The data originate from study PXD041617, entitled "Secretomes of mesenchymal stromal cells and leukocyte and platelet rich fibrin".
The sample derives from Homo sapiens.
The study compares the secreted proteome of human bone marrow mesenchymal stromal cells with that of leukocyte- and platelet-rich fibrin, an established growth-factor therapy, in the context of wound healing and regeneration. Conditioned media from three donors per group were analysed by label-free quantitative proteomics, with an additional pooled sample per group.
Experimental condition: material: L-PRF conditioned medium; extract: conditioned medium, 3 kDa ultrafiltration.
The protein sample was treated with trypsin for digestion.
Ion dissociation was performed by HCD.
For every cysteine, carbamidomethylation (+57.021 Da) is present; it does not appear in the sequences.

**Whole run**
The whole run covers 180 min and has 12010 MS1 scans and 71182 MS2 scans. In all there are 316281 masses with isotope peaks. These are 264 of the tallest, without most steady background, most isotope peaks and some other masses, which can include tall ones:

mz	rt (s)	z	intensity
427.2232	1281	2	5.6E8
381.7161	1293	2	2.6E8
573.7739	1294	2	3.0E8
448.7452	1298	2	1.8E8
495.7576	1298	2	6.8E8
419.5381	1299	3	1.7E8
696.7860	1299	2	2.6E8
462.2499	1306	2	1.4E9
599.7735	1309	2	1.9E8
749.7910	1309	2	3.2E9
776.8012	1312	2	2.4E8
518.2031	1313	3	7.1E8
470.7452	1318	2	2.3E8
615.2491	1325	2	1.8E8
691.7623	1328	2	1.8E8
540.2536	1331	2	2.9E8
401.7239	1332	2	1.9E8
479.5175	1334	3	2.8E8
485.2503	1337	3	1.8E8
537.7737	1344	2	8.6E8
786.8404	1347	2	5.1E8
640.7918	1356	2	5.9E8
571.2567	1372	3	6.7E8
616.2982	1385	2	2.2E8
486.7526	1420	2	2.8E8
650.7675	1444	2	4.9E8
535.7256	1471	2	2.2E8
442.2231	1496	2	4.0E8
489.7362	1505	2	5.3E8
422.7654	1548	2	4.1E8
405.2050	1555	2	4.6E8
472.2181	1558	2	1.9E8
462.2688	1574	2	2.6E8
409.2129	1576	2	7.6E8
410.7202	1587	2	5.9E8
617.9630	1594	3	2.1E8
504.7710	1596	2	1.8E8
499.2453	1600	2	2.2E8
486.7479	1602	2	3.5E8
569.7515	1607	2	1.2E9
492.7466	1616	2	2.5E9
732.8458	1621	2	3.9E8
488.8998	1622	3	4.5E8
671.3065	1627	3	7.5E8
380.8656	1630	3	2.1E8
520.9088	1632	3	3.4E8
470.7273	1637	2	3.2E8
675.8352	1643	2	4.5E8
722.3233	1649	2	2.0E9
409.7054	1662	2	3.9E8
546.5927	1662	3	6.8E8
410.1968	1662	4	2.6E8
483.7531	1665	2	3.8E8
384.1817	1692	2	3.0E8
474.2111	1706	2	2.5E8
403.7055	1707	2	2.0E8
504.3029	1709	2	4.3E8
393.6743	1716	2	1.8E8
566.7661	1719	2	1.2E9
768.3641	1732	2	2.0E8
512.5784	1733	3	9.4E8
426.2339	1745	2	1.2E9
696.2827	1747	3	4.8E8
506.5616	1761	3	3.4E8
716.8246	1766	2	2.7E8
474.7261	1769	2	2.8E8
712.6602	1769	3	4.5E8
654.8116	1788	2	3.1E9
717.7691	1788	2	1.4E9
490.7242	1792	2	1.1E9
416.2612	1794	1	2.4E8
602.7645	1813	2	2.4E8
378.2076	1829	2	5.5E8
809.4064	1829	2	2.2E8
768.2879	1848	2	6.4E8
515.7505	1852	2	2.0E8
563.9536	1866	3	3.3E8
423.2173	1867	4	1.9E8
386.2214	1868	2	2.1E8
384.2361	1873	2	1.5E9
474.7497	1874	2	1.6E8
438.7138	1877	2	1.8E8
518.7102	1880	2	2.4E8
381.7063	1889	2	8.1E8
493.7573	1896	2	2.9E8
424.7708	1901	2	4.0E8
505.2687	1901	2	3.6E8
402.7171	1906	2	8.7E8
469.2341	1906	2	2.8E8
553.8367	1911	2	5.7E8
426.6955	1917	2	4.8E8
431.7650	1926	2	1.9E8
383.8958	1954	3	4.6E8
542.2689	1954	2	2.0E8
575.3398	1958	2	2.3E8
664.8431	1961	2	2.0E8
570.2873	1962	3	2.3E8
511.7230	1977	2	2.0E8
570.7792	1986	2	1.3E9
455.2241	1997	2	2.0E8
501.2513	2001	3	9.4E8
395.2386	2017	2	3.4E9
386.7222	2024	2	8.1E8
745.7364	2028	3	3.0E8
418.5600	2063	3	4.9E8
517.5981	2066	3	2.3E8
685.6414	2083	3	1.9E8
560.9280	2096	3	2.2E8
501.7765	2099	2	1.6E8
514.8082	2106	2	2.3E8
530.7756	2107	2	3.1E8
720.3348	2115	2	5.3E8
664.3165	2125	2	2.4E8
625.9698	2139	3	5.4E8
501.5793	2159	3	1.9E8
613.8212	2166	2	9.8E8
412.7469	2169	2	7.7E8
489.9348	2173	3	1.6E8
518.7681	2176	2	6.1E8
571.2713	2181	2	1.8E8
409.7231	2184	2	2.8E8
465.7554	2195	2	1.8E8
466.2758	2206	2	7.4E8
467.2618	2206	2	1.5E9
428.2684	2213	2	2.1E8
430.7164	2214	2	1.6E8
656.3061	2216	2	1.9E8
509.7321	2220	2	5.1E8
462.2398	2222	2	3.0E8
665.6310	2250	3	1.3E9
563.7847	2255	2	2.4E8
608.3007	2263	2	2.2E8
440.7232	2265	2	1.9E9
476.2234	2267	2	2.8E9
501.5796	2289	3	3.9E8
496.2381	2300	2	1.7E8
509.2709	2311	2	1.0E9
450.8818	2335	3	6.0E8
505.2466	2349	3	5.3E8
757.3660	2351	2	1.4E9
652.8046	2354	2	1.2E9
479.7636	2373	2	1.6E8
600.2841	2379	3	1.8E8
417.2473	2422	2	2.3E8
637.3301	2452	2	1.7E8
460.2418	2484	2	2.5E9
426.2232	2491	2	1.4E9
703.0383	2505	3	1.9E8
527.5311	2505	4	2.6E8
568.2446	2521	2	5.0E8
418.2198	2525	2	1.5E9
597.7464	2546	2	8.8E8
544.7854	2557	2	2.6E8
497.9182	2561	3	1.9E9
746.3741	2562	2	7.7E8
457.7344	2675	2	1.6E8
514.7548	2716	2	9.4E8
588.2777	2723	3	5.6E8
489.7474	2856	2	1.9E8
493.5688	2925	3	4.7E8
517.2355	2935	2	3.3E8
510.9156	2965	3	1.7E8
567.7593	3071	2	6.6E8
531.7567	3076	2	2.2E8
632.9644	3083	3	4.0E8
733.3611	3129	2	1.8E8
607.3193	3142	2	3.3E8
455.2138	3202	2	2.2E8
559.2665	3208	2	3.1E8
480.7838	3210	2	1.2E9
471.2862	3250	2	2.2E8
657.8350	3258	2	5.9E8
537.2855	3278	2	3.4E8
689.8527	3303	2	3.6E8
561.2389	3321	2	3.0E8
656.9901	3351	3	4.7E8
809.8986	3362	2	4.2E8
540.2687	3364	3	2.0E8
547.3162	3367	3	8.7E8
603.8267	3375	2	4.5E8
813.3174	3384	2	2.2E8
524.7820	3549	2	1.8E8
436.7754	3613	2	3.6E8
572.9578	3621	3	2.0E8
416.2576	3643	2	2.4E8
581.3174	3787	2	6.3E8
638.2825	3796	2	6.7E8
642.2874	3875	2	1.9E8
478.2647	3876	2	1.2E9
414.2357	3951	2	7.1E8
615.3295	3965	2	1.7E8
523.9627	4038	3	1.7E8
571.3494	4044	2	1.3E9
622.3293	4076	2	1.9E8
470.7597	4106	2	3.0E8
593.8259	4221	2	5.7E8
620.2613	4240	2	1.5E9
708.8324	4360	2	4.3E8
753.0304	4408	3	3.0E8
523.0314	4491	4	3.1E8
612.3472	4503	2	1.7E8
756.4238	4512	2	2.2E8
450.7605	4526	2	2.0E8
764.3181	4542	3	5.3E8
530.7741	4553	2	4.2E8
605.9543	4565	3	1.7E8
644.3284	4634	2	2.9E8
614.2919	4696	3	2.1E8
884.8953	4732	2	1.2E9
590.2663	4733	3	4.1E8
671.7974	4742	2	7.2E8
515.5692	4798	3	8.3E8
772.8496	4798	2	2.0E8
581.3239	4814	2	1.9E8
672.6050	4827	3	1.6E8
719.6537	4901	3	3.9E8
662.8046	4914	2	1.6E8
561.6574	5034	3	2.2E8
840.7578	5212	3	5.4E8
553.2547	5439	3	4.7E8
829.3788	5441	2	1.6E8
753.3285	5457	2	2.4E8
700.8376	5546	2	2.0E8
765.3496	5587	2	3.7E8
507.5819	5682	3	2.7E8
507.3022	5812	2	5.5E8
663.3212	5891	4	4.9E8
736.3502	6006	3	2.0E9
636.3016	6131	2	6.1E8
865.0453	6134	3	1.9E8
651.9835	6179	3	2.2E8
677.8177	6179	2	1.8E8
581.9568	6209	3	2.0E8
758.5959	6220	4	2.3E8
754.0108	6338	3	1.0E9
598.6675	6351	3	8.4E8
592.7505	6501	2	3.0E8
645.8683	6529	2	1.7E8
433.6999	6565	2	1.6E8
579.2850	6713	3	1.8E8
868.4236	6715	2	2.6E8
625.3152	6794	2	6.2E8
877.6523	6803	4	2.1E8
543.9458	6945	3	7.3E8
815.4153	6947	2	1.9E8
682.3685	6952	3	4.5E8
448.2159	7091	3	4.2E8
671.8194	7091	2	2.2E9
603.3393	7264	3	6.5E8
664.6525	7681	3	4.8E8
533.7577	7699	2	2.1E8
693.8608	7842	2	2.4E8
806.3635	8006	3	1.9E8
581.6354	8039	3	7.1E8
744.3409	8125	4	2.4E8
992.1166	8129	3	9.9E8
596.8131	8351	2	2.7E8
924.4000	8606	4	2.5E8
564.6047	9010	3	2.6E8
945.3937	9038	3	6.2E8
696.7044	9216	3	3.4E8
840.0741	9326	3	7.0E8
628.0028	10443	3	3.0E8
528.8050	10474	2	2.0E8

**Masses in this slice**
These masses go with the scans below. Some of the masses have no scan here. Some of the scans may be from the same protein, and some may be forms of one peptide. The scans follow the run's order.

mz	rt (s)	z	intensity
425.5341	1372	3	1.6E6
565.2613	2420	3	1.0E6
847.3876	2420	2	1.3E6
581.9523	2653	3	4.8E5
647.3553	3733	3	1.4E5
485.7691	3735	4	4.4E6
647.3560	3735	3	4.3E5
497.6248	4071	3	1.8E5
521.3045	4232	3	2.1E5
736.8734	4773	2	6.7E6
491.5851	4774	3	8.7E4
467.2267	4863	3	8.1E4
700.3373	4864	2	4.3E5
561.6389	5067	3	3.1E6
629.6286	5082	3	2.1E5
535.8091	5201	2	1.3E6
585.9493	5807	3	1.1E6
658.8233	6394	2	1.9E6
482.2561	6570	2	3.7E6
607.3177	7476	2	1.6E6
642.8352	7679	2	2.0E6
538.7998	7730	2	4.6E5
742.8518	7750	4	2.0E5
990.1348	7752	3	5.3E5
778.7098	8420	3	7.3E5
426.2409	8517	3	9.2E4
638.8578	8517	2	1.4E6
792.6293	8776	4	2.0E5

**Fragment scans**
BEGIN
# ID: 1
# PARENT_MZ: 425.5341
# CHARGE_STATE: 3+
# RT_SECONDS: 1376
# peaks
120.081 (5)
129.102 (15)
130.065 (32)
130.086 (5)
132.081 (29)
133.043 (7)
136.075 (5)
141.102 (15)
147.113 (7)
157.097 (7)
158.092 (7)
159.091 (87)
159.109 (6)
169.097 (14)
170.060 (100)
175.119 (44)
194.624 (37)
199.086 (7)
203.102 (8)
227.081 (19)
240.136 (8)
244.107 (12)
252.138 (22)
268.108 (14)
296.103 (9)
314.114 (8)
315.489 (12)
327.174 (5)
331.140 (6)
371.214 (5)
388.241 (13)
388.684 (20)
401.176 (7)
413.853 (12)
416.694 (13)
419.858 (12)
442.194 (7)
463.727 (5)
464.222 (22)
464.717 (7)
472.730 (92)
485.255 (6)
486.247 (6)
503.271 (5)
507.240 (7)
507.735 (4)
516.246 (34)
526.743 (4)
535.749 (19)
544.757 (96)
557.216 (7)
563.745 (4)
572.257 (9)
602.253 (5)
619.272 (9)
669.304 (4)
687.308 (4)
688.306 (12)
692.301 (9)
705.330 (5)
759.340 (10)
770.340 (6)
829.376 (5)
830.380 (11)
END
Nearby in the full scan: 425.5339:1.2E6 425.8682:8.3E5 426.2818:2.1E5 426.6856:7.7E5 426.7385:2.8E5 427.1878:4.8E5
Top hit: WGSPAASDDGRR
ID confidence: 99%
Source protein: Inter-alpha-trypsin inhibitor heavy chain H4 (ITIH4, Q14624)
Fragment matches: int(PA-CO) = 141.102; y_1-NH3 = 158.092; Imm-W = 159.091; int(PA) = 169.097; y_1 = 175.119; y_3(2+) = 194.624; int(PAA) = 240.136; b_2 = 244.107; y_4(2+) = 252.138; y_9(3+) = 315.489; b_3 = 331.140; y_3-NH3 = 371.214; y_3 = 388.241; y_7(2+) = 388.684; prec-NH3(3+) = 419.858; int(PAASD) = 442.194; y_9-H2O(2+) = 463.727; y_9-NH3(2+) = 464.222; y_9(2+) = 472.730; y_4-H2O = 485.255; y_4-NH3 = 486.247; y_4 = 503.271; y_10-H2O(2+) = 507.240; y_10-NH3(2+) = 507.735; y_10(2+) = 516.246; y_11-H2O(2+) = 535.749; y_11(2+) = 544.757; int(PAASDD) = 557.216; y_6-NH3 = 688.306; y_6 = 705.330; y_7-NH3 = 759.340; y_8-NH3 = 830.380

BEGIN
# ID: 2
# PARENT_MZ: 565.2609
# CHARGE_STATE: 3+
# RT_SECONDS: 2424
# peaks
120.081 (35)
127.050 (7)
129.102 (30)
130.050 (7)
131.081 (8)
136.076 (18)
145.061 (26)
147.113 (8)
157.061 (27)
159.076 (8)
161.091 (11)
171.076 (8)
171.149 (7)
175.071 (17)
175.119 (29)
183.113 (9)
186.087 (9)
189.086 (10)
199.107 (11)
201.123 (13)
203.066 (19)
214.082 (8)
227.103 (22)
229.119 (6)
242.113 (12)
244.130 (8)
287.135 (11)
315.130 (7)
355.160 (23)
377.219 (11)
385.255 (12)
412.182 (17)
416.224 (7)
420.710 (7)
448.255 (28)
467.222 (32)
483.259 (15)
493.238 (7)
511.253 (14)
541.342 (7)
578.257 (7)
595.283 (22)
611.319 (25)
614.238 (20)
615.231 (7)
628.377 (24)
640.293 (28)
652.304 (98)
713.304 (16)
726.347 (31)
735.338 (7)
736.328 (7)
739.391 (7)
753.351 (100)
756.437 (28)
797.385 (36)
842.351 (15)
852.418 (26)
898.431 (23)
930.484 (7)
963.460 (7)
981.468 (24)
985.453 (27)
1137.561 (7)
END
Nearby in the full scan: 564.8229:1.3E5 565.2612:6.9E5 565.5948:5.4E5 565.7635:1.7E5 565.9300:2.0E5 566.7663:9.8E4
Top hit: SDPEQGVEVTGQYER
ID confidence: 99%
Source protein: Inter-alpha-trypsin inhibitor heavy chain H4 (ITIH4, Q14624)
Fragment matches: int(TG-CO) = 131.081; Imm-Y = 136.076; int(TG) = 159.076; a_2 = 175.071; y_1 = 175.119; int(VT-H2O) = 183.113; int(QG) = 186.087; int(PE-CO) = 199.107; int(VT) = 201.123; b_2 = 203.066; int(PE) = 227.103; int(VE) = 229.119; y_2-NH3 = 287.135; int(EQG) = 315.130; int(PEQ) = 355.160; int(PEQG) = 412.182; y_3 = 467.222; int(PEQGV) = 511.253; y_4-NH3 = 578.257; y_4 = 595.283; b_6 = 614.238; int(PEQGVE) = 640.293; y_5 = 652.304; b_7 = 713.304; y_6-H2O = 735.338; y_6-NH3 = 736.328; y_6 = 753.351; b_8 = 842.351; y_7 = 852.418; y_8-H2O = 963.460; y_8 = 981.468; y_10 = 1137.561

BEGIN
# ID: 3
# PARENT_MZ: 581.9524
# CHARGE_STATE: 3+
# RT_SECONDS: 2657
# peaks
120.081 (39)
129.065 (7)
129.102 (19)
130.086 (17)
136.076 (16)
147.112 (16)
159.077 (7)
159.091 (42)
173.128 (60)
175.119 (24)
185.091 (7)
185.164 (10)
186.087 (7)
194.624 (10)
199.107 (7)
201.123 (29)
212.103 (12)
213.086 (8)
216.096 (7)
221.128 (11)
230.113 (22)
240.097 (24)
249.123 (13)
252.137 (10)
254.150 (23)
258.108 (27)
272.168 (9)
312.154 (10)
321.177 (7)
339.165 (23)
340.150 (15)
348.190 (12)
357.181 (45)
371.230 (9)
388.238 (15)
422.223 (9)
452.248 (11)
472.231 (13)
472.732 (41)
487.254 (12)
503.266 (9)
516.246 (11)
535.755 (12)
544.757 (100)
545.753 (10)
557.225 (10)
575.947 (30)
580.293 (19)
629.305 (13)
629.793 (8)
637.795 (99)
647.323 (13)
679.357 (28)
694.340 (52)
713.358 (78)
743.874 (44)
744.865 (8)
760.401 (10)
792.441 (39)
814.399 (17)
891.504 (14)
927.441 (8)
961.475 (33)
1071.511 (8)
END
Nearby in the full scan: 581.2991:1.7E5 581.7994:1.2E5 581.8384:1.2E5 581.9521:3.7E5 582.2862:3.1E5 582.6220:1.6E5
Against scan 1, this peptide measures about 469.25 Da heavier. The peaks in common include that scan's y_1, y_3, y_3(2+), y_4, y_4(2+), y_9(2+), y_10(2+) and y_11(2+). Moved by the same mass: scan 1's b_2 to 713.358 (b_6 here).
Top hit: QEVLWGSPAASDDGRR
ID confidence: 99%
Source protein: Inter-alpha-trypsin inhibitor heavy chain H4 (ITIH4, Q14624)
Fragment matches: int(AS) = 159.077; Imm-W = 159.091; y_1 = 175.119; int(SP) = 185.091; y_3(2+) = 194.624; a_2 = 230.113; b_2-H2O = 240.097; y_4(2+) = 252.137; b_2 = 258.108; b_3-H2O = 339.165; b_3-NH3 = 340.150; b_3 = 357.181; y_3 = 388.238; b_4-H2O = 452.248; y_9(2+) = 472.732; y_4 = 503.266; y_10(2+) = 516.246; y_11-H2O(2+) = 535.755; y_11(2+) = 544.757; prec-H2O(3+) = 575.947; y_12(2+) = 637.795; y_13(2+) = 694.340; b_6 = 713.358; y_14(2+) = 743.874; y_9-NH3 = 927.441

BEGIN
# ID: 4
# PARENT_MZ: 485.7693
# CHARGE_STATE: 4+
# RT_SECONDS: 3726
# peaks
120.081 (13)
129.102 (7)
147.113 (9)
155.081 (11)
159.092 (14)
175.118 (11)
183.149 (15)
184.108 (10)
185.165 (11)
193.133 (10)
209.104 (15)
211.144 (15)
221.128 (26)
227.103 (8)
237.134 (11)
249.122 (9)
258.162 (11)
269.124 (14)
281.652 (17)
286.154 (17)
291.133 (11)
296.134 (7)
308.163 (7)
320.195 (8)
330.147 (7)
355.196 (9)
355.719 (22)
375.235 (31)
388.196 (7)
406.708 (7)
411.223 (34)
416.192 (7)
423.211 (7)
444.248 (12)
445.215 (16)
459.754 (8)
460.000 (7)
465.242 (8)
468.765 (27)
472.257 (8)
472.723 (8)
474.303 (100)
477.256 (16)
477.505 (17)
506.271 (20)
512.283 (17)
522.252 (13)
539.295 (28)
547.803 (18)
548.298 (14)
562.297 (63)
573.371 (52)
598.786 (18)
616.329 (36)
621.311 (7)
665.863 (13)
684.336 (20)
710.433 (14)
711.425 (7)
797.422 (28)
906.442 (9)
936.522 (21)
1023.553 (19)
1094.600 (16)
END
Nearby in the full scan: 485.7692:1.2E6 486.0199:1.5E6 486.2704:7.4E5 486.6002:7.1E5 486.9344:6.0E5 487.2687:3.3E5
Top hit: NPLVWVHASPEHVVVTR
ID confidence: 99%
Source protein: Inter-alpha-trypsin inhibitor heavy chain H4 (ITIH4, Q14624)
Fragment matches: Imm-W = 159.092; y_1 = 175.118; int(PL-CO) = 183.149; a_2 = 184.108; int(HA) = 209.104; int(PL) = 211.144; int(PE) = 227.103; int(VH) = 237.134; int(VW-CO) = 258.162; int(VW) = 286.154; int(HAS) = 296.134; b_3-NH3 = 308.163; y_6(2+) = 355.719; y_3 = 375.235; y_11(3+) = 411.223; int(WVH) = 423.211; y_12(3+) = 444.248; y_8-H2O(2+) = 459.754; y_8(2+) = 468.765; y_4 = 474.303; y_13(3+) = 506.271; y_9(2+) = 512.283; y_14(3+) = 539.295; y_10(2+) = 547.803; y_5 = 573.371; y_11(2+) = 616.329; y_12(2+) = 665.863; b_12(2+) = 684.336; y_6 = 710.433; y_8 = 936.522; y_9 = 1023.553; y_10 = 1094.600
Further peaks fit a co-eluting peptide: M(+15.99)KPVPDLVPGNFK, 3+, precursor 486.60. Ions: y_1 = 147.113; y_4 = 465.242; b_4 = 472.257; y_5 = 562.297; b_7 = 797.422

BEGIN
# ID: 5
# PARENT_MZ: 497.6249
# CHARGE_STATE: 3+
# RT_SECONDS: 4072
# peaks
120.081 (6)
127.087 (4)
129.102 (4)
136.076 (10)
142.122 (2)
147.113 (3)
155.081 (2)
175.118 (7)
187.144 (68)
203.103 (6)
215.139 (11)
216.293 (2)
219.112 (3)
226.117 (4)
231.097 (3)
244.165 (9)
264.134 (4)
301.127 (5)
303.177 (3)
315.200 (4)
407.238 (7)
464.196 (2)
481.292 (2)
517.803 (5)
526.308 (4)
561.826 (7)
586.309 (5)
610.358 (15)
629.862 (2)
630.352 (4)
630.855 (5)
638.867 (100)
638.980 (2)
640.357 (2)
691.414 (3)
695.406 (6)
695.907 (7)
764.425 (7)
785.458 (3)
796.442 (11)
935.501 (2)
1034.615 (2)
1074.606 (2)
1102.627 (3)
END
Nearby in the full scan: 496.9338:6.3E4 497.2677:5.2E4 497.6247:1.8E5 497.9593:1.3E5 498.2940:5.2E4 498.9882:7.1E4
Top hit: TLGPAVRPLPWQR
ID confidence: 99%
Source protein: Complement factor D (CFD, P00746)
Fragment matches: int(GP-CO) = 127.087; int(GP) = 155.081; y_1 = 175.118; a_2 = 187.144; b_2 = 215.139; int(GPA) = 226.117; a_3 = 244.165; y_2 = 303.177; y_10(3+) = 407.238; y_8-NH3(2+) = 517.803; y_8(2+) = 526.308; y_9(2+) = 561.826; y_4 = 586.309; y_10(2+) = 610.358; y_11-NH3(2+) = 630.352; y_11-NH3(2+) M+1 = 630.855; y_11(2+) = 638.867; b_7 = 695.406; y_6 = 796.442

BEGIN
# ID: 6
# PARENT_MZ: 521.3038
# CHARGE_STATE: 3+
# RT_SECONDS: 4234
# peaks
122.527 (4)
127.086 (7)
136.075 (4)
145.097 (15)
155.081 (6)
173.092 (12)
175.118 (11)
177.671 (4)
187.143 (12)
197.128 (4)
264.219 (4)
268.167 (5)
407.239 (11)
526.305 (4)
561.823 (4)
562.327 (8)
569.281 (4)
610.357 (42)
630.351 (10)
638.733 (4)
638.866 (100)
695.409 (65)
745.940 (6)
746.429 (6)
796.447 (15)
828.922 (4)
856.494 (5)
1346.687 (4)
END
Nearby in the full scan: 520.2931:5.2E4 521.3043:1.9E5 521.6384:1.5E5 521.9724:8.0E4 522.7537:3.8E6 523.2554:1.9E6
Relative to scan 5, the neutral mass is about 71.04 Da heavier. The peaks in common include that scan's y_1, y_6, y_8(2+), y_9(2+) and y_11(2+).
Top hit: ATLGPAVRPLPWQR
ID confidence: 99%
Source protein: Complement factor D (CFD, P00746)
Fragment matches: a_2 = 145.097; b_2-H2O = 155.081; b_2 = 173.092; y_1 = 175.118; b_3-H2O = 268.167; y_8(2+) = 526.305; y_9(2+) = 561.823; y_4-NH3 = 569.281; b_7 = 610.357; y_11-NH3(2+) = 630.351; y_11(2+) = 638.866; y_12(2+) = 695.409; y_13(2+) = 745.940; y_6 = 796.447

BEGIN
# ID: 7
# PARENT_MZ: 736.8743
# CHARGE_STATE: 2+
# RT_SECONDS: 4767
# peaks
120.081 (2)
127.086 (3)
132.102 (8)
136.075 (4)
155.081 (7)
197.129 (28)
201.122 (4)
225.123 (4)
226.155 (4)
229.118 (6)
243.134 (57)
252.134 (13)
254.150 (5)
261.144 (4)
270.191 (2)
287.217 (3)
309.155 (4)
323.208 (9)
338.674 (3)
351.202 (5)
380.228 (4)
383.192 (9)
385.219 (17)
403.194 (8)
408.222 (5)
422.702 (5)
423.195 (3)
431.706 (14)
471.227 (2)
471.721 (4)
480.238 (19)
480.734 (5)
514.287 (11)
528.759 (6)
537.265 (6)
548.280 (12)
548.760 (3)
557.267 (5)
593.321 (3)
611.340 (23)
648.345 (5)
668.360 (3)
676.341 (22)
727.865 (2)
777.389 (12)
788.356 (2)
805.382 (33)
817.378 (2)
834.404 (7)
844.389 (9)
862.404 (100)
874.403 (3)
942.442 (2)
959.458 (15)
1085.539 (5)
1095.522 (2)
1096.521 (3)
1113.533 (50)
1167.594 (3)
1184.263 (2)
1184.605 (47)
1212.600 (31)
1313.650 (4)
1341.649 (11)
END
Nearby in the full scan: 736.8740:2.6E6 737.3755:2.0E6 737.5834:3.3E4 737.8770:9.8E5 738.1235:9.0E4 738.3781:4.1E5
Top hit: RLDYQEGPPGVEI
ID confidence: 99%
Source protein: Inter-alpha-trypsin inhibitor heavy chain H4 (ITIH4, Q14624)
Fragment matches: int(GP-CO) = 127.086; y_1 = 132.102; Imm-Y = 136.075; int(GP) = 155.081; int(LD-CO) = 201.122; int(LD) = 229.118; y_2-H2O = 243.134; int(GPP) = 252.134; int(PGV) = 254.150; y_2 = 261.144; b_2 = 270.191; int(GPPG) = 309.155; int(PPGV) = 351.202; int(PGVE) = 383.192; b_3 = 385.219; b_6(2+) = 403.194; b_7-H2O(2+) = 422.702; b_7-NH3(2+) = 423.195; b_7(2+) = 431.706; b_8-H2O(2+) = 471.227; b_8-NH3(2+) = 471.721; y_5 = 514.287; b_9(2+) = 528.759; b_4 = 548.280; b_10-NH3(2+) = 548.760; b_10(2+) = 557.267; y_6 = 611.340; a_5 = 648.345; y_7 = 668.360; b_5 = 676.341; prec-H2O(2+) = 727.865; a_6 = 777.389; b_6-NH3 = 788.356; b_6 = 805.382; a_7 = 834.404; b_7-H2O = 844.389; b_7 = 862.404; b_8 = 959.458; a_10 = 1085.539; b_10-H2O = 1095.522; b_10-H2O M+1 = 1096.521; b_10 = 1113.533; a_11 = 1184.605; b_11 = 1212.600; a_12 = 1313.650; b_12 = 1341.649

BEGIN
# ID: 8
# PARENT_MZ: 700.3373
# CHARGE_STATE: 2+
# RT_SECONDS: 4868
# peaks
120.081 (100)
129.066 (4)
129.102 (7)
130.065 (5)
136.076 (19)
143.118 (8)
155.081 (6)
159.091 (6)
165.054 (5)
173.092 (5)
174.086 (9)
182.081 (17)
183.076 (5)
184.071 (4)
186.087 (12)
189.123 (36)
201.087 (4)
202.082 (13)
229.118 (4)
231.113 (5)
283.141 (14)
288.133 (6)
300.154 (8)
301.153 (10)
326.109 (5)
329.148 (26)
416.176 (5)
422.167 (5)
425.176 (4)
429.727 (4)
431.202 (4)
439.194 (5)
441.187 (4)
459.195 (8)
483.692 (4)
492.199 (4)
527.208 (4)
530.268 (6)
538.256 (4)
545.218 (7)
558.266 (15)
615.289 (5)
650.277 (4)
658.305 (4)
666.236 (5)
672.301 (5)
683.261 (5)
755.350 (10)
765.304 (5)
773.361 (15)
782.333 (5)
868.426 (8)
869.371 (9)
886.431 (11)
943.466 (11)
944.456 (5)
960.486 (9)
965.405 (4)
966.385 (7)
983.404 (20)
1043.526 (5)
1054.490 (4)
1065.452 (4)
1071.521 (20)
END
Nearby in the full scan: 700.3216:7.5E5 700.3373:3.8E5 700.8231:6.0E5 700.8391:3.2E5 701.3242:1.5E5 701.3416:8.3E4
Top hit: FSSHVGGTLGQFY
ID confidence: 99%
Source protein: Inter-alpha-trypsin inhibitor heavy chain H4 (ITIH4, Q14624)
Fragment matches: Imm-F = 120.081; Imm-Y = 136.076; y_1 = 182.081; int(GQ) = 186.087; y_2 = 329.148; a_4 = 431.202; b_4-H2O = 441.187; b_4 = 459.195; a_5 = 530.268; b_5 = 558.266; b_6 = 615.289; b_7 = 672.301; b_8-H2O = 755.350; b_8 = 773.361; b_9-H2O = 868.426; b_9 = 886.431; b_10 = 943.466; a_11 = 1043.526; b_11-NH3 = 1054.490; b_11 = 1071.521

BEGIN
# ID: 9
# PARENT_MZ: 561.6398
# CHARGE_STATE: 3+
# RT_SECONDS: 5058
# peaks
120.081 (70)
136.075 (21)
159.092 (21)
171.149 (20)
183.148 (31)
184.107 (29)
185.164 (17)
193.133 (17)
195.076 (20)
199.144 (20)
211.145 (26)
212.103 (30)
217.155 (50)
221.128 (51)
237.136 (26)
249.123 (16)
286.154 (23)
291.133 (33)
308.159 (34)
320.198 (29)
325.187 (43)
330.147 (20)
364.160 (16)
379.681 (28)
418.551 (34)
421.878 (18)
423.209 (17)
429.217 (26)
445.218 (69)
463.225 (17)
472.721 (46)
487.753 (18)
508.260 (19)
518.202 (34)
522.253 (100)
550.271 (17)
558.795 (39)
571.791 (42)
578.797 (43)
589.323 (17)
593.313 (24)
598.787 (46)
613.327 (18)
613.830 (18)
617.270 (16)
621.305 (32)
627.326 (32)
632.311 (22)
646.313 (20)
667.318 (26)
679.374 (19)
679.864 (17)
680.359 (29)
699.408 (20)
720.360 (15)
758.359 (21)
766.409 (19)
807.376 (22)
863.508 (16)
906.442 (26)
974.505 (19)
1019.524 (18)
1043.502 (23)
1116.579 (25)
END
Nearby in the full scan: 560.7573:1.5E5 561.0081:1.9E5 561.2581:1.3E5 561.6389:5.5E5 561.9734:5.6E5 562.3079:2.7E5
Compared with scan 4, this peptide measures about 257.15 Da lighter. Moved by the same mass, divided by the ion's charge: scan 4's y_4 to 217.155 (y_2 here), y_8 to 679.374 (y_6 here), y_9 to 766.409 (y_7 here), y_11(2+) to 487.753 (y_9(2+) here).
Top hit: NPLVWVHASPEHVVV
ID confidence: 80%
Source protein: Inter-alpha-trypsin inhibitor heavy chain H4 (ITIH4, Q14624), if the peptide is right
Fragment matches: Imm-W = 159.092; a_2 = 184.107; b_2-NH3 = 195.076; y_2-H2O = 199.144; b_2 = 212.103; y_2 = 217.155; b_3-NH3 = 308.159; b_3 = 325.187; y_9(2+) = 487.753; b_5-NH3 = 593.313; y_6 = 679.374; y_12(2+) = 679.864; y_7 = 766.409; y_9 = 974.505

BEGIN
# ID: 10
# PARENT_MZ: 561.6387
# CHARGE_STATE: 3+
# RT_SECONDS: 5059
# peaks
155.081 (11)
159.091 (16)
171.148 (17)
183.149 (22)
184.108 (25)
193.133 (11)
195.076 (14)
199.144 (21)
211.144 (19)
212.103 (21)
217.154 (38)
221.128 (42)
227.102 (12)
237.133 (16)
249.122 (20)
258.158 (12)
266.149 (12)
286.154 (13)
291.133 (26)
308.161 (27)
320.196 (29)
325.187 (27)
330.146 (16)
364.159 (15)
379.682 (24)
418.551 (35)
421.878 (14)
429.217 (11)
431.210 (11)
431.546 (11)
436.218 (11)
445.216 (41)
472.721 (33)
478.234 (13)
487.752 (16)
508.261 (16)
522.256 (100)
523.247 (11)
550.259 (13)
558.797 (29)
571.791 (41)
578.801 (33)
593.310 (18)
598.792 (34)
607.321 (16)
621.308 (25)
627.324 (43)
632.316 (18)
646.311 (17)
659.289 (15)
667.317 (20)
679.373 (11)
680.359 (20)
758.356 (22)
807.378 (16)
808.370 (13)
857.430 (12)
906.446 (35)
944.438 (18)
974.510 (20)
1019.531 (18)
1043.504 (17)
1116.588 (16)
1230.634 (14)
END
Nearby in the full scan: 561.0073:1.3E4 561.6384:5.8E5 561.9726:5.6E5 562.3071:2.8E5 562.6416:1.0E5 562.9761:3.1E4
Against scan 4, this peptide measures about 257.15 Da lighter. Moved by the same mass, divided by the ion's charge: scan 4's y_4 to 217.154 (y_2 here), y_8 to 679.373 (y_6 here), y_11(2+) to 487.752 (y_9(2+) here).
Top hit: NPLVWVHASPEHVVV
ID confidence: 55%
Source protein: Inter-alpha-trypsin inhibitor heavy chain H4 (ITIH4, Q14624), if the peptide is right
Fragment matches: Imm-W = 159.091; a_2 = 184.108; b_2-NH3 = 195.076; y_2-H2O = 199.144; b_2 = 212.103; y_2 = 217.154; b_3-NH3 = 308.161; b_3 = 325.187; y_9(2+) = 487.752; b_5-NH3 = 593.310; y_6 = 679.373; y_9 = 974.510; b_11 = 1230.634

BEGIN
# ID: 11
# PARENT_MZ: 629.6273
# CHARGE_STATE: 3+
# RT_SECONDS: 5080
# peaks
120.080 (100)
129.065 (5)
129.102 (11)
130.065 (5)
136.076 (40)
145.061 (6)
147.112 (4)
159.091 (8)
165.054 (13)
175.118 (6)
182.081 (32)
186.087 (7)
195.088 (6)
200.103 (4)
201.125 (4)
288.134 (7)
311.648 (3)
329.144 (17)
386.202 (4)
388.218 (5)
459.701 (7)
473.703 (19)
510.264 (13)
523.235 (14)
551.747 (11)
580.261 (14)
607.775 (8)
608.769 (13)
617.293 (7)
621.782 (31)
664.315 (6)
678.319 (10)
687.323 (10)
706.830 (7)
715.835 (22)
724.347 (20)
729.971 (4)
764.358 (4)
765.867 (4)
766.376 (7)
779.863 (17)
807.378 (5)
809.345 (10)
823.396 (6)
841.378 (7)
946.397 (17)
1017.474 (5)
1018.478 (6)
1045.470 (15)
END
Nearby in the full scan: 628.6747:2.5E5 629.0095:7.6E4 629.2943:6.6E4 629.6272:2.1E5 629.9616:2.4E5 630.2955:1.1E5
Relative to scan 8, the neutral mass is about 487.20 Da heavier. Shared peaks include that scan's y_1. Moved by the same mass: that scan's b_4 to 946.397 (b_8 here), b_5 to 1045.470 (b_9 here).
Top hit: DTDRFSSHVGGTLGQFY
ID confidence: 99%
Source protein: Inter-alpha-trypsin inhibitor heavy chain H4 (ITIH4, Q14624)
Fragment matches: Imm-F = 120.080; Imm-Y = 136.076; y_1 = 182.081; int(GQ) = 186.087; b_8(2+) = 473.703; b_9(2+) = 523.235; b_10(2+) = 551.747; b_11(2+) = 580.261; b_12-H2O(2+) = 621.782; b_13-H2O(2+) = 678.319; b_13(2+) = 687.323; b_14-H2O(2+) = 706.830; b_14(2+) = 715.835; b_15(2+) = 779.863; b_7 = 809.345; b_8 = 946.397; a_9 = 1017.474; a_9 M+1 = 1018.478; b_9 = 1045.470

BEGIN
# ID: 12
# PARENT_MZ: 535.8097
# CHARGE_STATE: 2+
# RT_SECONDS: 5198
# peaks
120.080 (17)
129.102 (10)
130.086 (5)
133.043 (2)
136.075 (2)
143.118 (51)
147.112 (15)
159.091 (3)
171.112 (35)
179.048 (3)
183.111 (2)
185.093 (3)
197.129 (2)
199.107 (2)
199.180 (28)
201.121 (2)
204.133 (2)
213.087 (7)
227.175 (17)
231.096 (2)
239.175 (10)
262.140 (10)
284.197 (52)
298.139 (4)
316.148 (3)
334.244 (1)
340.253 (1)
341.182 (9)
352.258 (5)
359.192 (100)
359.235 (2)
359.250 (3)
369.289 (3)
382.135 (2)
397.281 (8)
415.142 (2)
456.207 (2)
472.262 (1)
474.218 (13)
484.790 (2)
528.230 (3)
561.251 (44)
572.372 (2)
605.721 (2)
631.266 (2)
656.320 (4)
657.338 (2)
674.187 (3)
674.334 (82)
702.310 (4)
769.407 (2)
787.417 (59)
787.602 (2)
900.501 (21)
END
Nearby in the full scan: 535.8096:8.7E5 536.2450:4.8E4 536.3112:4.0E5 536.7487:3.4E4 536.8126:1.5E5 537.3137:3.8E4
Top hit: GLLLLSDPDK
ID confidence: 99%
Source protein: Inter-alpha-trypsin inhibitor heavy chain H4 (ITIH4, Q14624)
Fragment matches: y_1-H2O = 129.102; y_1-NH3 = 130.086; a_2 = 143.118; y_1 = 147.112; b_2 = 171.112; int(LS-H2O) = 183.111; int(DP-CO) = 185.093; int(LL-CO) = 199.180; int(LS) = 201.121; int(DP) = 213.087; int(LL) = 227.175; y_2 = 262.140; b_3 = 284.197; int(LSD-H2O) = 298.139; int(LSD) = 316.148; y_3-H2O = 341.182; y_3 = 359.192; b_4 = 397.281; int(SDPD) = 415.142; y_4-H2O = 456.207; y_4 = 474.218; y_5 = 561.251; y_6-H2O = 656.320; y_6 = 674.334; y_7-H2O = 769.407; y_7 = 787.417; y_8 = 900.501

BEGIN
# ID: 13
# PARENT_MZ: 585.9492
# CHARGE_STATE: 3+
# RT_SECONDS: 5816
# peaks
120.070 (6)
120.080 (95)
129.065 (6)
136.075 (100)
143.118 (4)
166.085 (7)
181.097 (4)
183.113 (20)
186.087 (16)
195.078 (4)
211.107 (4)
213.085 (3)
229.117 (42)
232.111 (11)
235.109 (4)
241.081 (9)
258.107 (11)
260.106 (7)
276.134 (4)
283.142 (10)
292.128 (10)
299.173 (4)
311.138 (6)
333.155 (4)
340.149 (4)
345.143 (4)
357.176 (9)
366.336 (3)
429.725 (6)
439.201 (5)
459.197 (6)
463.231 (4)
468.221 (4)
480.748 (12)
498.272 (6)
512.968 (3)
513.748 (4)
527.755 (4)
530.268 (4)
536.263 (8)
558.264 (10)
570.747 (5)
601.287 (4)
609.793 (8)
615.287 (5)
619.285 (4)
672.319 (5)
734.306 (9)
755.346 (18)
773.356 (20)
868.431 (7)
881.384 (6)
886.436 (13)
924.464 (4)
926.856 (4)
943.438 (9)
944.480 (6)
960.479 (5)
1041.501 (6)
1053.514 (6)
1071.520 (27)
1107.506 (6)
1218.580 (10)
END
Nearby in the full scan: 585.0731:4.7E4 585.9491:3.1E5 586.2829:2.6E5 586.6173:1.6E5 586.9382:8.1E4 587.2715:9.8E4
Against scan 8, the neutral mass is about 356.17 Da heavier. Shared peaks include scan 8's b_4, b_5, b_6, b_8, b_9 and b_11.
Top hit: FSSHVGGTLGQFYQEV
ID confidence: 99%
Source protein: Inter-alpha-trypsin inhibitor heavy chain H4 (ITIH4, Q14624)
Fragment matches: Imm-F = 120.080; Imm-Y = 136.075; int(GQ) = 186.087; y_2-H2O = 229.117; b_2 = 235.109; int(QE) = 258.107; int(QF) = 276.134; int(FY-CO) = 283.142; int(YQ) = 292.128; int(LGQ) = 299.173; int(FY) = 311.138; int(GQF) = 333.155; y_3-H2O = 357.176; b_4 = 459.197; b_10-H2O(2+) = 463.231; b_11-NH3(2+) = 527.755; a_5 = 530.268; b_11(2+) = 536.263; b_5 = 558.264; b_12-NH3(2+) = 601.287; b_12(2+) = 609.793; b_6 = 615.287; b_7 = 672.319; b_14(2+) = 755.346; b_8 = 773.356; b_9-H2O = 868.431; b_9 = 886.436; b_11-H2O = 1053.514; b_11 = 1071.520; b_12 = 1218.580

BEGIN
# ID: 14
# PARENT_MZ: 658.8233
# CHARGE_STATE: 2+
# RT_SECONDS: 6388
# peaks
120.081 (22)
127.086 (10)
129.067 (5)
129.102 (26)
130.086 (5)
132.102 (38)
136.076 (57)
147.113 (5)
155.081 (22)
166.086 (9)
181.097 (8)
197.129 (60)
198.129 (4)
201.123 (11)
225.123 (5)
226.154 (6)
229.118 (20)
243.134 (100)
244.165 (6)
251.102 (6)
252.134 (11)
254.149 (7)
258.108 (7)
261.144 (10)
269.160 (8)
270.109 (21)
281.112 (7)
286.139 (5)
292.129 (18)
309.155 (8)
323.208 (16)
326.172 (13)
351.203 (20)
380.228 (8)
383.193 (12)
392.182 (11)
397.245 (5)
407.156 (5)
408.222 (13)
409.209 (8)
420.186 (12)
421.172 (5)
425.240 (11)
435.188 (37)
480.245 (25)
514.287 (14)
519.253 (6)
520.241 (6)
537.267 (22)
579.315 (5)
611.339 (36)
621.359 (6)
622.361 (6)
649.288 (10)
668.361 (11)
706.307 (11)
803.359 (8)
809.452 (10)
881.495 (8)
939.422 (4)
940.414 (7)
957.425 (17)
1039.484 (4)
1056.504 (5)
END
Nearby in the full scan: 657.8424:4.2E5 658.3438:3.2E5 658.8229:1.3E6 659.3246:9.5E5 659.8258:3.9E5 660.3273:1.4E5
Relative to scan 7, this peptide measures about 156.10 Da lighter. The peaks in common include scan 7's y_1, y_2, y_5, y_6 and y_7. Moved by the same mass: that scan's b_3 to 229.118 (b_2 here), b_4 to 392.182 (b_3 here), b_5 to 520.241 (b_4 here), b_6 to 649.288 (b_5 here), b_7 to 706.307 (b_6 here).
Top hit: LDYQEGPPGVEI
ID confidence: 99%
Source protein: Inter-alpha-trypsin inhibitor heavy chain H4 (ITIH4, Q14624)
Fragment matches: int(GP-CO) = 127.086; y_1 = 132.102; Imm-Y = 136.076; int(GP) = 155.081; a_2 = 201.123; b_2 = 229.118; y_2-H2O = 243.134; int(GPP) = 252.134; int(PGV) = 254.149; int(QE) = 258.108; y_2 = 261.144; int(GVE) = 286.139; int(YQ) = 292.129; int(GPPG) = 309.155; int(PPGV) = 351.203; int(PGVE) = 383.193; b_3 = 392.182; int(DYQ) = 407.156; int(YQE) = 421.172; int(PPGVE) = 480.245; y_5 = 514.287; b_4 = 520.241; y_6 = 611.339; b_5 = 649.288; y_7 = 668.361; b_6 = 706.307; b_7 = 803.359; b_9-H2O = 939.422; b_9-NH3 = 940.414; b_9 = 957.425; b_10-NH3 = 1039.484; b_10 = 1056.504

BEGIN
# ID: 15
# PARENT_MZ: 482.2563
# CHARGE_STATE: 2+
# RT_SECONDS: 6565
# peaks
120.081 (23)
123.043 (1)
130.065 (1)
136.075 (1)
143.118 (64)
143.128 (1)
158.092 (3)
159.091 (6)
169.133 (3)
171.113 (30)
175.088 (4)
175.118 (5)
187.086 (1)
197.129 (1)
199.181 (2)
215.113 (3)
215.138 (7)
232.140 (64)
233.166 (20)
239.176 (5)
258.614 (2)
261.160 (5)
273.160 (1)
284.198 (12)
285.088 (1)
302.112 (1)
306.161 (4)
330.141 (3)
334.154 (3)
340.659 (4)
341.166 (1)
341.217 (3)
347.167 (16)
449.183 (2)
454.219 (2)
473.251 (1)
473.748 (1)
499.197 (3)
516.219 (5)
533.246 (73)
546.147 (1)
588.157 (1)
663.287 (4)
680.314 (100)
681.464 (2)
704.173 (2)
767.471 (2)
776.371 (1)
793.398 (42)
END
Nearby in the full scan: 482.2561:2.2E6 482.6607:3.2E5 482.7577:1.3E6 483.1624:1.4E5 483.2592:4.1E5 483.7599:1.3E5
Top hit: GLLFWDGR
ID confidence: 99%
Source protein: Inter-alpha-trypsin inhibitor heavy chain H4 (ITIH4, Q14624)
Fragment matches: Imm-F = 120.081; a_2 = 143.118; y_1-NH3 = 158.092; Imm-W = 159.091; b_2 = 171.113; y_1 = 175.118; y_2-NH3 = 215.113; y_2 = 232.140; int(LF-CO) = 233.166; y_4-NH3(2+) = 258.614; int(LF) = 261.160; b_3 = 284.198; int(WD) = 302.112; int(FW-CO) = 306.161; y_3-NH3 = 330.141; int(FW) = 334.154; y_5(2+) = 340.659; y_3 = 347.167; int(FWD) = 449.183; prec-H2O(2+) = 473.251; y_4-NH3 = 516.219; y_4 = 533.246; y_5-NH3 = 663.287; y_5 = 680.314; y_6-NH3 = 776.371; y_6 = 793.398

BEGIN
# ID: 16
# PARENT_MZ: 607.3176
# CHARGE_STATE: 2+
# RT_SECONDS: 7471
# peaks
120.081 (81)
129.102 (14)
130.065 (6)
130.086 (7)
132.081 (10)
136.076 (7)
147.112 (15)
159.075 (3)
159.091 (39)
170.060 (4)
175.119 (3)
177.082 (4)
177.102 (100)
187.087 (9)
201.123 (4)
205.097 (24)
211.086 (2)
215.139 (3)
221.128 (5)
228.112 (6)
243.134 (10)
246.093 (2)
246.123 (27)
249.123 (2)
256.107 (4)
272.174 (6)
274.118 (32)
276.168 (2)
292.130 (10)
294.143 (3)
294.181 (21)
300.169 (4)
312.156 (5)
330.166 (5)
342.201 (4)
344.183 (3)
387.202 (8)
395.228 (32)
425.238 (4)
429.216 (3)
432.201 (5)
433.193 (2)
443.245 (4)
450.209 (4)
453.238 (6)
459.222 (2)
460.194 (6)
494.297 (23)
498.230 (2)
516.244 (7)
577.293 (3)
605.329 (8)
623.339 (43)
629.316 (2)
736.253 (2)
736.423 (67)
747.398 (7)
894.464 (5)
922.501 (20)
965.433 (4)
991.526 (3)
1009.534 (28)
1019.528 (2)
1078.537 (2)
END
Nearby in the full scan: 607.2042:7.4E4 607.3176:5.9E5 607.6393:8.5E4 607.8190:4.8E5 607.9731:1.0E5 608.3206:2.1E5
Top hit: GFSWIEVTFK
ID confidence: 99%
Source protein: Inter-alpha-trypsin inhibitor heavy chain H4 (ITIH4, Q14624)
Fragment matches: Imm-F = 120.081; y_1-H2O = 129.102; y_1-NH3 = 130.086; y_1 = 147.112; Imm-W = 159.091; a_2 = 177.102; b_2-H2O = 187.087; int(VT) = 201.123; b_2 = 205.097; int(IE-CO) = 215.139; int(TF-CO) = 221.128; int(IE) = 243.134; int(TF) = 249.123; int(WI-CO) = 272.174; b_3-H2O = 274.118; y_2-H2O = 276.168; b_3 = 292.130; y_2 = 294.181; int(WI) = 300.169; int(EVT-H2O) = 312.156; int(EVT) = 330.166; int(IEV) = 342.201; int(SWI) = 387.202; y_3 = 395.228; int(WIE) = 429.216; y_7-NH3(2+) = 453.238; b_4-H2O = 460.194; y_4 = 494.297; int(SWIE) = 516.244; y_5-H2O = 605.329; y_5 = 623.339; y_6 = 736.423; y_7 = 922.501; y_8-H2O = 991.526; y_8 = 1009.534

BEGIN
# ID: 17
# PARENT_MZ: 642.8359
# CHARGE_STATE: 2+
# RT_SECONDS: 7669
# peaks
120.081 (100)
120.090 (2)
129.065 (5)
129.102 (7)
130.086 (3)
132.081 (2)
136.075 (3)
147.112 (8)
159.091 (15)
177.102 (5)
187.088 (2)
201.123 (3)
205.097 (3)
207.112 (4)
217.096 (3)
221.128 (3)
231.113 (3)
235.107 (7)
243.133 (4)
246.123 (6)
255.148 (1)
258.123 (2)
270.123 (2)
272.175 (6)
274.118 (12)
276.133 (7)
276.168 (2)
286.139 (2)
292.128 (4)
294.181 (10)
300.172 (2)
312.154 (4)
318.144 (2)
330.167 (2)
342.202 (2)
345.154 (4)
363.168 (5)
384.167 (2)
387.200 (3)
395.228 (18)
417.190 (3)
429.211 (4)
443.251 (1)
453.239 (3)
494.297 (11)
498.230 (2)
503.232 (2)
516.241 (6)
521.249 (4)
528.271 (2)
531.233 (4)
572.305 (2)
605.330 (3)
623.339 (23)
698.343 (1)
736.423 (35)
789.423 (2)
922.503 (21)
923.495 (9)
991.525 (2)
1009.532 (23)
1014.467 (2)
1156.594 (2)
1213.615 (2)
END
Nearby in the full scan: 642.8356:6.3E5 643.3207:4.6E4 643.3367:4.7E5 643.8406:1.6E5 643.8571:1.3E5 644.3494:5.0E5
Relative to scan 16, the neutral mass is about 71.04 Da heavier. Recurring here: that scan's y_1, y_2, y_3, y_4, y_5, y_6, y_7 and y_8. Moved by the same mass: scan 16's b_2 to 276.133 (b_3 here), b_3 to 363.168 (b_4 here).
Top hit: AGFSWIEVTFK
ID confidence: 99%
Source protein: Inter-alpha-trypsin inhibitor heavy chain H4 (ITIH4, Q14624)
Fragment matches: Imm-F = 120.081; b_2 = 129.065; y_1-H2O = 129.102; y_1-NH3 = 130.086; y_1 = 147.112; Imm-W = 159.091; int(GF-CO) = 177.102; int(VT) = 201.123; int(GF) = 205.097; int(FS-CO) = 207.112; int(FS-H2O) = 217.096; int(FS) = 235.107; int(IE) = 243.133; int(SW-CO) = 246.123; b_3-H2O = 258.123; int(WI-CO) = 272.175; int(SW) = 274.118; b_3 = 276.133; y_2-H2O = 276.168; int(GFS) = 292.128; y_2 = 294.181; int(WI) = 300.172; int(EVT-H2O) = 312.154; int(EVT) = 330.167; int(IEV) = 342.202; b_4-H2O = 345.154; b_4 = 363.168; int(SWI) = 387.200; y_3 = 395.228; int(WIE) = 429.211; int(IEVT) = 443.251; y_7-NH3(2+) = 453.239; y_4 = 494.297; int(SWIE) = 516.241; b_5-H2O = 531.233; y_5-H2O = 605.330; y_5 = 623.339; y_6 = 736.423; y_7 = 922.503; y_8-H2O = 991.525; y_8 = 1009.532; y_9 = 1156.594; y_10 = 1213.615

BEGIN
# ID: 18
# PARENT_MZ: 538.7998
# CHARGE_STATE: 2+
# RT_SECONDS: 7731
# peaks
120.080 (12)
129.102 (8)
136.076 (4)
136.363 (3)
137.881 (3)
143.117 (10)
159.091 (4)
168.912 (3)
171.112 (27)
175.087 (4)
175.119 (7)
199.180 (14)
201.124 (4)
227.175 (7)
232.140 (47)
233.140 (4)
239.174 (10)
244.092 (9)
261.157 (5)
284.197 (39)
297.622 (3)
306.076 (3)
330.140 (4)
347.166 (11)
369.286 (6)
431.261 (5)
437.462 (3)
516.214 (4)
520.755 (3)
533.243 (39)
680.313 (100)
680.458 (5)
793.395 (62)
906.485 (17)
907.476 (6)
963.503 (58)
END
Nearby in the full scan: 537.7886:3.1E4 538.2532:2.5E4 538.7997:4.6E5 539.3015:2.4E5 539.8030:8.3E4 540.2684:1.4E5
Relative to scan 15, the neutral mass is about 113.09 Da heavier. The peaks in common include that scan's y_1, y_2, y_3, y_4, y_5 and y_6. Moved by the same mass: that scan's b_2 to 284.197 (b_3 here).
Top hit: IGLLFWDGR
ID confidence: 99%
Source protein: Inter-alpha-trypsin inhibitor heavy chain H4 (ITIH4, Q14624)
Fragment matches: Imm-F = 120.080; a_2 = 143.117; Imm-W = 159.091; b_2 = 171.112; y_1 = 175.119; int(LL-CO) = 199.180; int(LL) = 227.175; y_2 = 232.140; int(LF) = 261.157; b_3 = 284.197; y_3-NH3 = 330.140; y_3 = 347.166; int(GLLF) = 431.261; y_4-NH3 = 516.214; y_4 = 533.243; y_5 = 680.313; y_6 = 793.395; y_7 = 906.485; y_8 = 963.503

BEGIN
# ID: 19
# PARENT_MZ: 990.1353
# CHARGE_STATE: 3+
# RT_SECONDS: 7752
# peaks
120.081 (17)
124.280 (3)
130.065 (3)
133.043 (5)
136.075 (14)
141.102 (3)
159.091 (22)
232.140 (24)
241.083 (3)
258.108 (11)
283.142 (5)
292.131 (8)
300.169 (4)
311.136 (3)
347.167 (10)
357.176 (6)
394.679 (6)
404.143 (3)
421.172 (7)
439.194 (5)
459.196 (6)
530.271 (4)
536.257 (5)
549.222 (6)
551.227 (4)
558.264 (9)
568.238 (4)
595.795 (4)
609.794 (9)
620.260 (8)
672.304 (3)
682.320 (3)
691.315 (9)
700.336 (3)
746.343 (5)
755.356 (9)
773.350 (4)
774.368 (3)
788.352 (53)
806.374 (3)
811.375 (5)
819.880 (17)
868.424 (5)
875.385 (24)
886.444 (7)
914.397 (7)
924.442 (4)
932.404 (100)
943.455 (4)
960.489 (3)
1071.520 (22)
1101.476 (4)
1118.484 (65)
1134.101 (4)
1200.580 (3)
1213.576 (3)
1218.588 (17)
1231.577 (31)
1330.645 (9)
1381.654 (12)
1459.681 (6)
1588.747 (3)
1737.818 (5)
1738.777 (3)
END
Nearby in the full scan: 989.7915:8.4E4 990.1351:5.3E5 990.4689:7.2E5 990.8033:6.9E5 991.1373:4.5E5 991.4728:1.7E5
Against scan 13, the neutral mass is about 1212.56 Da heavier. Shared peaks include scan 13's b_7, b_8, b_9, b_11, b_11(2+), b_12, b_12(2+) and b_14(2+).
Top hit: FSSHVGGTLGQFYQEVLWGSPAASDDGR
ID confidence: 99%
Source protein: Inter-alpha-trypsin inhibitor heavy chain H4 (ITIH4, Q14624)
Fragment matches: Imm-F = 120.081; Imm-Y = 136.075; Imm-W = 159.091; y_2 = 232.140; int(QE) = 258.108; int(FY-CO) = 283.142; int(LW) = 300.169; int(FY) = 311.136; y_3 = 347.167; int(QEV) = 357.176; y_8(2+) = 394.679; int(YQE) = 421.172; int(QFY) = 439.194; b_4 = 459.196; a_5 = 530.271; b_11(2+) = 536.257; y_5 = 549.222; y_11-NH3(2+) = 551.227; b_5 = 558.264; int(FYQE) = 568.238; b_12(2+) = 609.794; y_6 = 620.260; b_7 = 672.304; b_13-H2O(2+) = 682.320; b_14-H2O(2+) = 746.343; b_14(2+) = 755.356; b_8 = 773.350; y_8 = 788.352; b_15-NH3(2+) = 811.375; b_15(2+) = 819.880; b_9-H2O = 868.424; y_9 = 875.385; b_9 = 886.444; y_10-H2O = 914.397; y_10 = 932.404; b_10 = 943.455; b_11 = 1071.520; y_11 = 1118.484; b_12-H2O = 1200.580; y_12-H2O = 1213.576; b_12 = 1218.588; y_12 = 1231.577; y_13 = 1330.645; b_13 = 1381.654; y_14 = 1459.681; b_16 = 1737.818

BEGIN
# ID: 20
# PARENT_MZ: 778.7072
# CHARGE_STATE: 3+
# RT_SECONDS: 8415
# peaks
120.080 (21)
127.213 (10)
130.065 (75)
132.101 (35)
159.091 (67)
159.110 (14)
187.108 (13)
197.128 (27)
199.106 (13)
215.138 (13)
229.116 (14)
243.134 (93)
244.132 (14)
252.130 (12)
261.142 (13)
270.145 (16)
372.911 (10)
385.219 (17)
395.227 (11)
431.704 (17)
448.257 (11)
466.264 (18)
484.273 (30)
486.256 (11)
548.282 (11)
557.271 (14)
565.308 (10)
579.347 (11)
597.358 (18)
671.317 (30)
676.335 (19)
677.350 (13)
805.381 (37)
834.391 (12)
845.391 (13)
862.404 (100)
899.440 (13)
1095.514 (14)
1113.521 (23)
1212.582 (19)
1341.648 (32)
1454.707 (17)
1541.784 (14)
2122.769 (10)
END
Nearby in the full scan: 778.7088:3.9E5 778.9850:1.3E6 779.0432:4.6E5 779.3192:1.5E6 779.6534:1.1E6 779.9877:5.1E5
Relative to scan 7, the neutral mass is about 861.37 Da heavier. Shared peaks include that scan's b_7, b_7(2+), b_10, b_10(2+), b_11, b_12, y_1 and y_2.
Top hit: RLDYQEGPPGVEISCWSVEL
ID confidence: 99%
Source protein: Inter-alpha-trypsin inhibitor heavy chain H4 (ITIH4, Q14624)
Fragment matches: y_1 = 132.101; Imm-W = 159.091; int(SV-CO) = 159.110; int(SV) = 187.108; int(LD) = 229.116; y_2-H2O = 243.134; y_2 = 261.142; b_3 = 385.219; b_7(2+) = 431.704; b_4 = 548.282; b_10(2+) = 557.271; b_12(2+) = 671.317; b_5 = 676.335; b_6 = 805.381; b_7-NH3 = 845.391; b_7 = 862.404; b_10-H2O = 1095.514; b_10 = 1113.521; b_11 = 1212.582; b_12 = 1341.648; b_13 = 1454.707; b_14 = 1541.784

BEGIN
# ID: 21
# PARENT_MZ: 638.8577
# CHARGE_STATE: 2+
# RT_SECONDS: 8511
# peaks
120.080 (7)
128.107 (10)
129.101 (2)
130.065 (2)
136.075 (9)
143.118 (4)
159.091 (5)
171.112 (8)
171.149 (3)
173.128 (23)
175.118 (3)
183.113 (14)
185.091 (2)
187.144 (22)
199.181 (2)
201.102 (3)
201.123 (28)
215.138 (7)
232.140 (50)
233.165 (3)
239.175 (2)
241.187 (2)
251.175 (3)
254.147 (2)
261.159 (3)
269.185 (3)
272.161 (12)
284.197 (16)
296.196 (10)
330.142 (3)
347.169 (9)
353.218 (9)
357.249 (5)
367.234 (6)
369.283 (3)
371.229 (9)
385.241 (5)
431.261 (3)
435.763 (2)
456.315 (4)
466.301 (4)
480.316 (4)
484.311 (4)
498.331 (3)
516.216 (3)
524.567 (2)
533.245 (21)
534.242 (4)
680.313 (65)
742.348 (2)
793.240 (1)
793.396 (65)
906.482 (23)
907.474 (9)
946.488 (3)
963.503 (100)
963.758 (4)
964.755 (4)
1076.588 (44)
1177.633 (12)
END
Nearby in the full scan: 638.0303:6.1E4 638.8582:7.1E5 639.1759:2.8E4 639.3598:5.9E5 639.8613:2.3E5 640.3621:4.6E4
Relative to scan 18, this peptide measures about 200.12 Da heavier. Shared peaks include that scan's y_1, y_2, y_3, y_4, y_5, y_6, y_7 and y_8. Shifted by that mass: scan 18's b_2 to 371.229 (b_4 here), b_3 to 484.311 (b_5 here).
Top hit: VTIGLLFWDGR
ID confidence: 99%
Source protein: Inter-alpha-trypsin inhibitor heavy chain H4 (ITIH4, Q14624)
Fragment matches: Imm-F = 120.080; int(IG-CO) = 143.118; Imm-W = 159.091; int(IG) = 171.112; a_2 = 173.128; y_1 = 175.118; b_2-H2O = 183.113; int(TI-CO) = 187.144; b_2 = 201.123; int(TI) = 215.138; y_2 = 232.140; int(LF-CO) = 233.165; int(LF) = 261.159; int(TIG) = 272.161; int(IGL) = 284.197; b_3-H2O = 296.196; y_3-NH3 = 330.142; y_3 = 347.169; b_4-H2O = 353.218; b_4 = 371.229; int(TIGL) = 385.241; int(GLLF) = 431.261; a_5 = 456.315; b_5-H2O = 466.301; b_5 = 484.311; y_4-NH3 = 516.216; y_4 = 533.245; y_5 = 680.313; y_6 = 793.396; y_7 = 906.482; y_8 = 963.503; y_9 = 1076.588; y_10 = 1177.633

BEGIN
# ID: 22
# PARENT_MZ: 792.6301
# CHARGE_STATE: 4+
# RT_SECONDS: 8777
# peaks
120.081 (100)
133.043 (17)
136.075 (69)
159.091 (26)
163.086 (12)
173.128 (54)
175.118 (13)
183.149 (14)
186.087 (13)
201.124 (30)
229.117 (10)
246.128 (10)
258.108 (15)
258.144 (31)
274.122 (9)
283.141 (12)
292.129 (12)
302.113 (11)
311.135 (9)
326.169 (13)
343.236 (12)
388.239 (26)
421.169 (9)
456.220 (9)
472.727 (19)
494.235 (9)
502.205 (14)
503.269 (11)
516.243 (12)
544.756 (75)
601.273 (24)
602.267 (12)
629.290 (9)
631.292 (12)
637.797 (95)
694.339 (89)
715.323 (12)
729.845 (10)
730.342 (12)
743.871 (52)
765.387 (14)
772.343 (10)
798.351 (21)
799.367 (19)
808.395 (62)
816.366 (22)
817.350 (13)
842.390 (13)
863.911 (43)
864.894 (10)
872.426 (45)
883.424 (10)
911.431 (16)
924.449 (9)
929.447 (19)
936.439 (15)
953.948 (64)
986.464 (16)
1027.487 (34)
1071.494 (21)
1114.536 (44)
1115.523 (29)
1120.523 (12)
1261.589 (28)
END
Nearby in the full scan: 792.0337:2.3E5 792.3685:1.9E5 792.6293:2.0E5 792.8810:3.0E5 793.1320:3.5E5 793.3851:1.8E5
Compared with scan 3, this peptide measures about 1423.66 Da heavier. The peaks in common include that scan's y_3, y_4, y_9(2+), y_10(2+), y_11(2+), y_12(2+), y_13(2+) and y_14(2+).
Top hit: (+43.01)-FSSHVGGTLGQFYQEVLWGSPAASDDGRR
ID confidence: 55%
Source protein: Inter-alpha-trypsin inhibitor heavy chain H4 (ITIH4, Q14624), if the peptide is right
Fragment matches: Imm-F = 120.081; Imm-Y = 136.075; Imm-W = 159.091; a_1 = 163.086; y_1 = 175.118; int(GQ) = 186.087; int(EV-CO) = 201.124; int(EV) = 229.117; int(QE) = 258.108; y_8(3+) = 283.141; int(YQ) = 292.129; y_3 = 388.239; int(YQE) = 421.169; b_9-H2O(2+) = 456.220; y_9(2+) = 472.727; b_4 = 502.205; y_4 = 503.269; y_10(2+) = 516.243; y_11(2+) = 544.756; b_5 = 601.273; y_12-NH3(2+) = 629.290; b_12(2+) = 631.292; y_12(2+) = 637.797; y_13(2+) = 694.339; b_7 = 715.323; y_14(2+) = 743.871; b_8-H2O = 798.351; y_15(2+) = 808.395; b_8 = 816.366; y_16-NH3(2+) = 863.911; y_16(2+) = 872.426; b_9-H2O = 911.431; b_9 = 929.447; y_17(2+) = 953.948; b_10 = 986.464; y_18(2+) = 1027.487; y_11-NH3 = 1071.494; b_11 = 1114.536; b_12 = 1261.589

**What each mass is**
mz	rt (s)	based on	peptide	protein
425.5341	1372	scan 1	WGSPAASDDGRR	ITIH4
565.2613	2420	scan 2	SDPEQGVEVTGQYER	ITIH4
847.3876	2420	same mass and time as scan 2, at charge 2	SDPEQGVEVTGQYER	ITIH4
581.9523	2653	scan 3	QEVLWGSPAASDDGRR	ITIH4
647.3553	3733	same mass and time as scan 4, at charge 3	NPLVWVHASPEHVVVTR	ITIH4
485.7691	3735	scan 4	NPLVWVHASPEHVVVTR	ITIH4
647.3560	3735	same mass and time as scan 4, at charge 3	NPLVWVHASPEHVVVTR	ITIH4
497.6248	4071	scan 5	TLGPAVRPLPWQR	CFD
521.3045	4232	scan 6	ATLGPAVRPLPWQR	CFD
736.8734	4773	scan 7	RLDYQEGPPGVEI	ITIH4
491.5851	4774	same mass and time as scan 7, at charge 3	RLDYQEGPPGVEI	ITIH4
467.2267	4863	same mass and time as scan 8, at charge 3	FSSHVGGTLGQFY	ITIH4
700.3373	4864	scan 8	FSSHVGGTLGQFY	ITIH4
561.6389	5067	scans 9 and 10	NPLVWVHASPEHVVV (uncertain)	ITIH4, if the peptide is right
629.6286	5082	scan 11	DTDRFSSHVGGTLGQFY	ITIH4
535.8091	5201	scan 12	GLLLLSDPDK	ITIH4
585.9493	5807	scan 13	FSSHVGGTLGQFYQEV	ITIH4
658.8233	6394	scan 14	LDYQEGPPGVEI	ITIH4
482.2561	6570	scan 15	GLLFWDGR	ITIH4
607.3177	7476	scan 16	GFSWIEVTFK	ITIH4
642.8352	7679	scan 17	AGFSWIEVTFK	ITIH4
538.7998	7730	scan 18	IGLLFWDGR	ITIH4
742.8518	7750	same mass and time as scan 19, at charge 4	FSSHVGGTLGQFYQEVLWGSPAASDDGR	ITIH4
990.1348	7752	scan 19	FSSHVGGTLGQFYQEVLWGSPAASDDGR	ITIH4
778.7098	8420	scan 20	RLDYQEGPPGVEISCWSVEL	ITIH4
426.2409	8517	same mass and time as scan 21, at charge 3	VTIGLLFWDGR	ITIH4
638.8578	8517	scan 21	VTIGLLFWDGR	ITIH4
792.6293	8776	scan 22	(+43.01)-FSSHVGGTLGQFYQEVLWGSPAASDDGRR (uncertain)	ITIH4, if the peptide is right

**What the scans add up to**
- Scans 1, 2, 3, 4, 7, 8, 11, 12, 13, 14, 15, 16, 17, 18, 19, 20 and 21: 17 peptides of Inter-alpha-trypsin inhibitor heavy chain H4 (ITIH4, Q14624). These scans cover residues 761-775, 778-805, 833-853, 863-895 and 911-930 of its 930 residues. Scans 9, 10 and 22 may belong here too.
- Scans 5 and 6: 2 peptides of Complement factor D (CFD, P00746). These scans cover residues 124-137 of its 253 residues.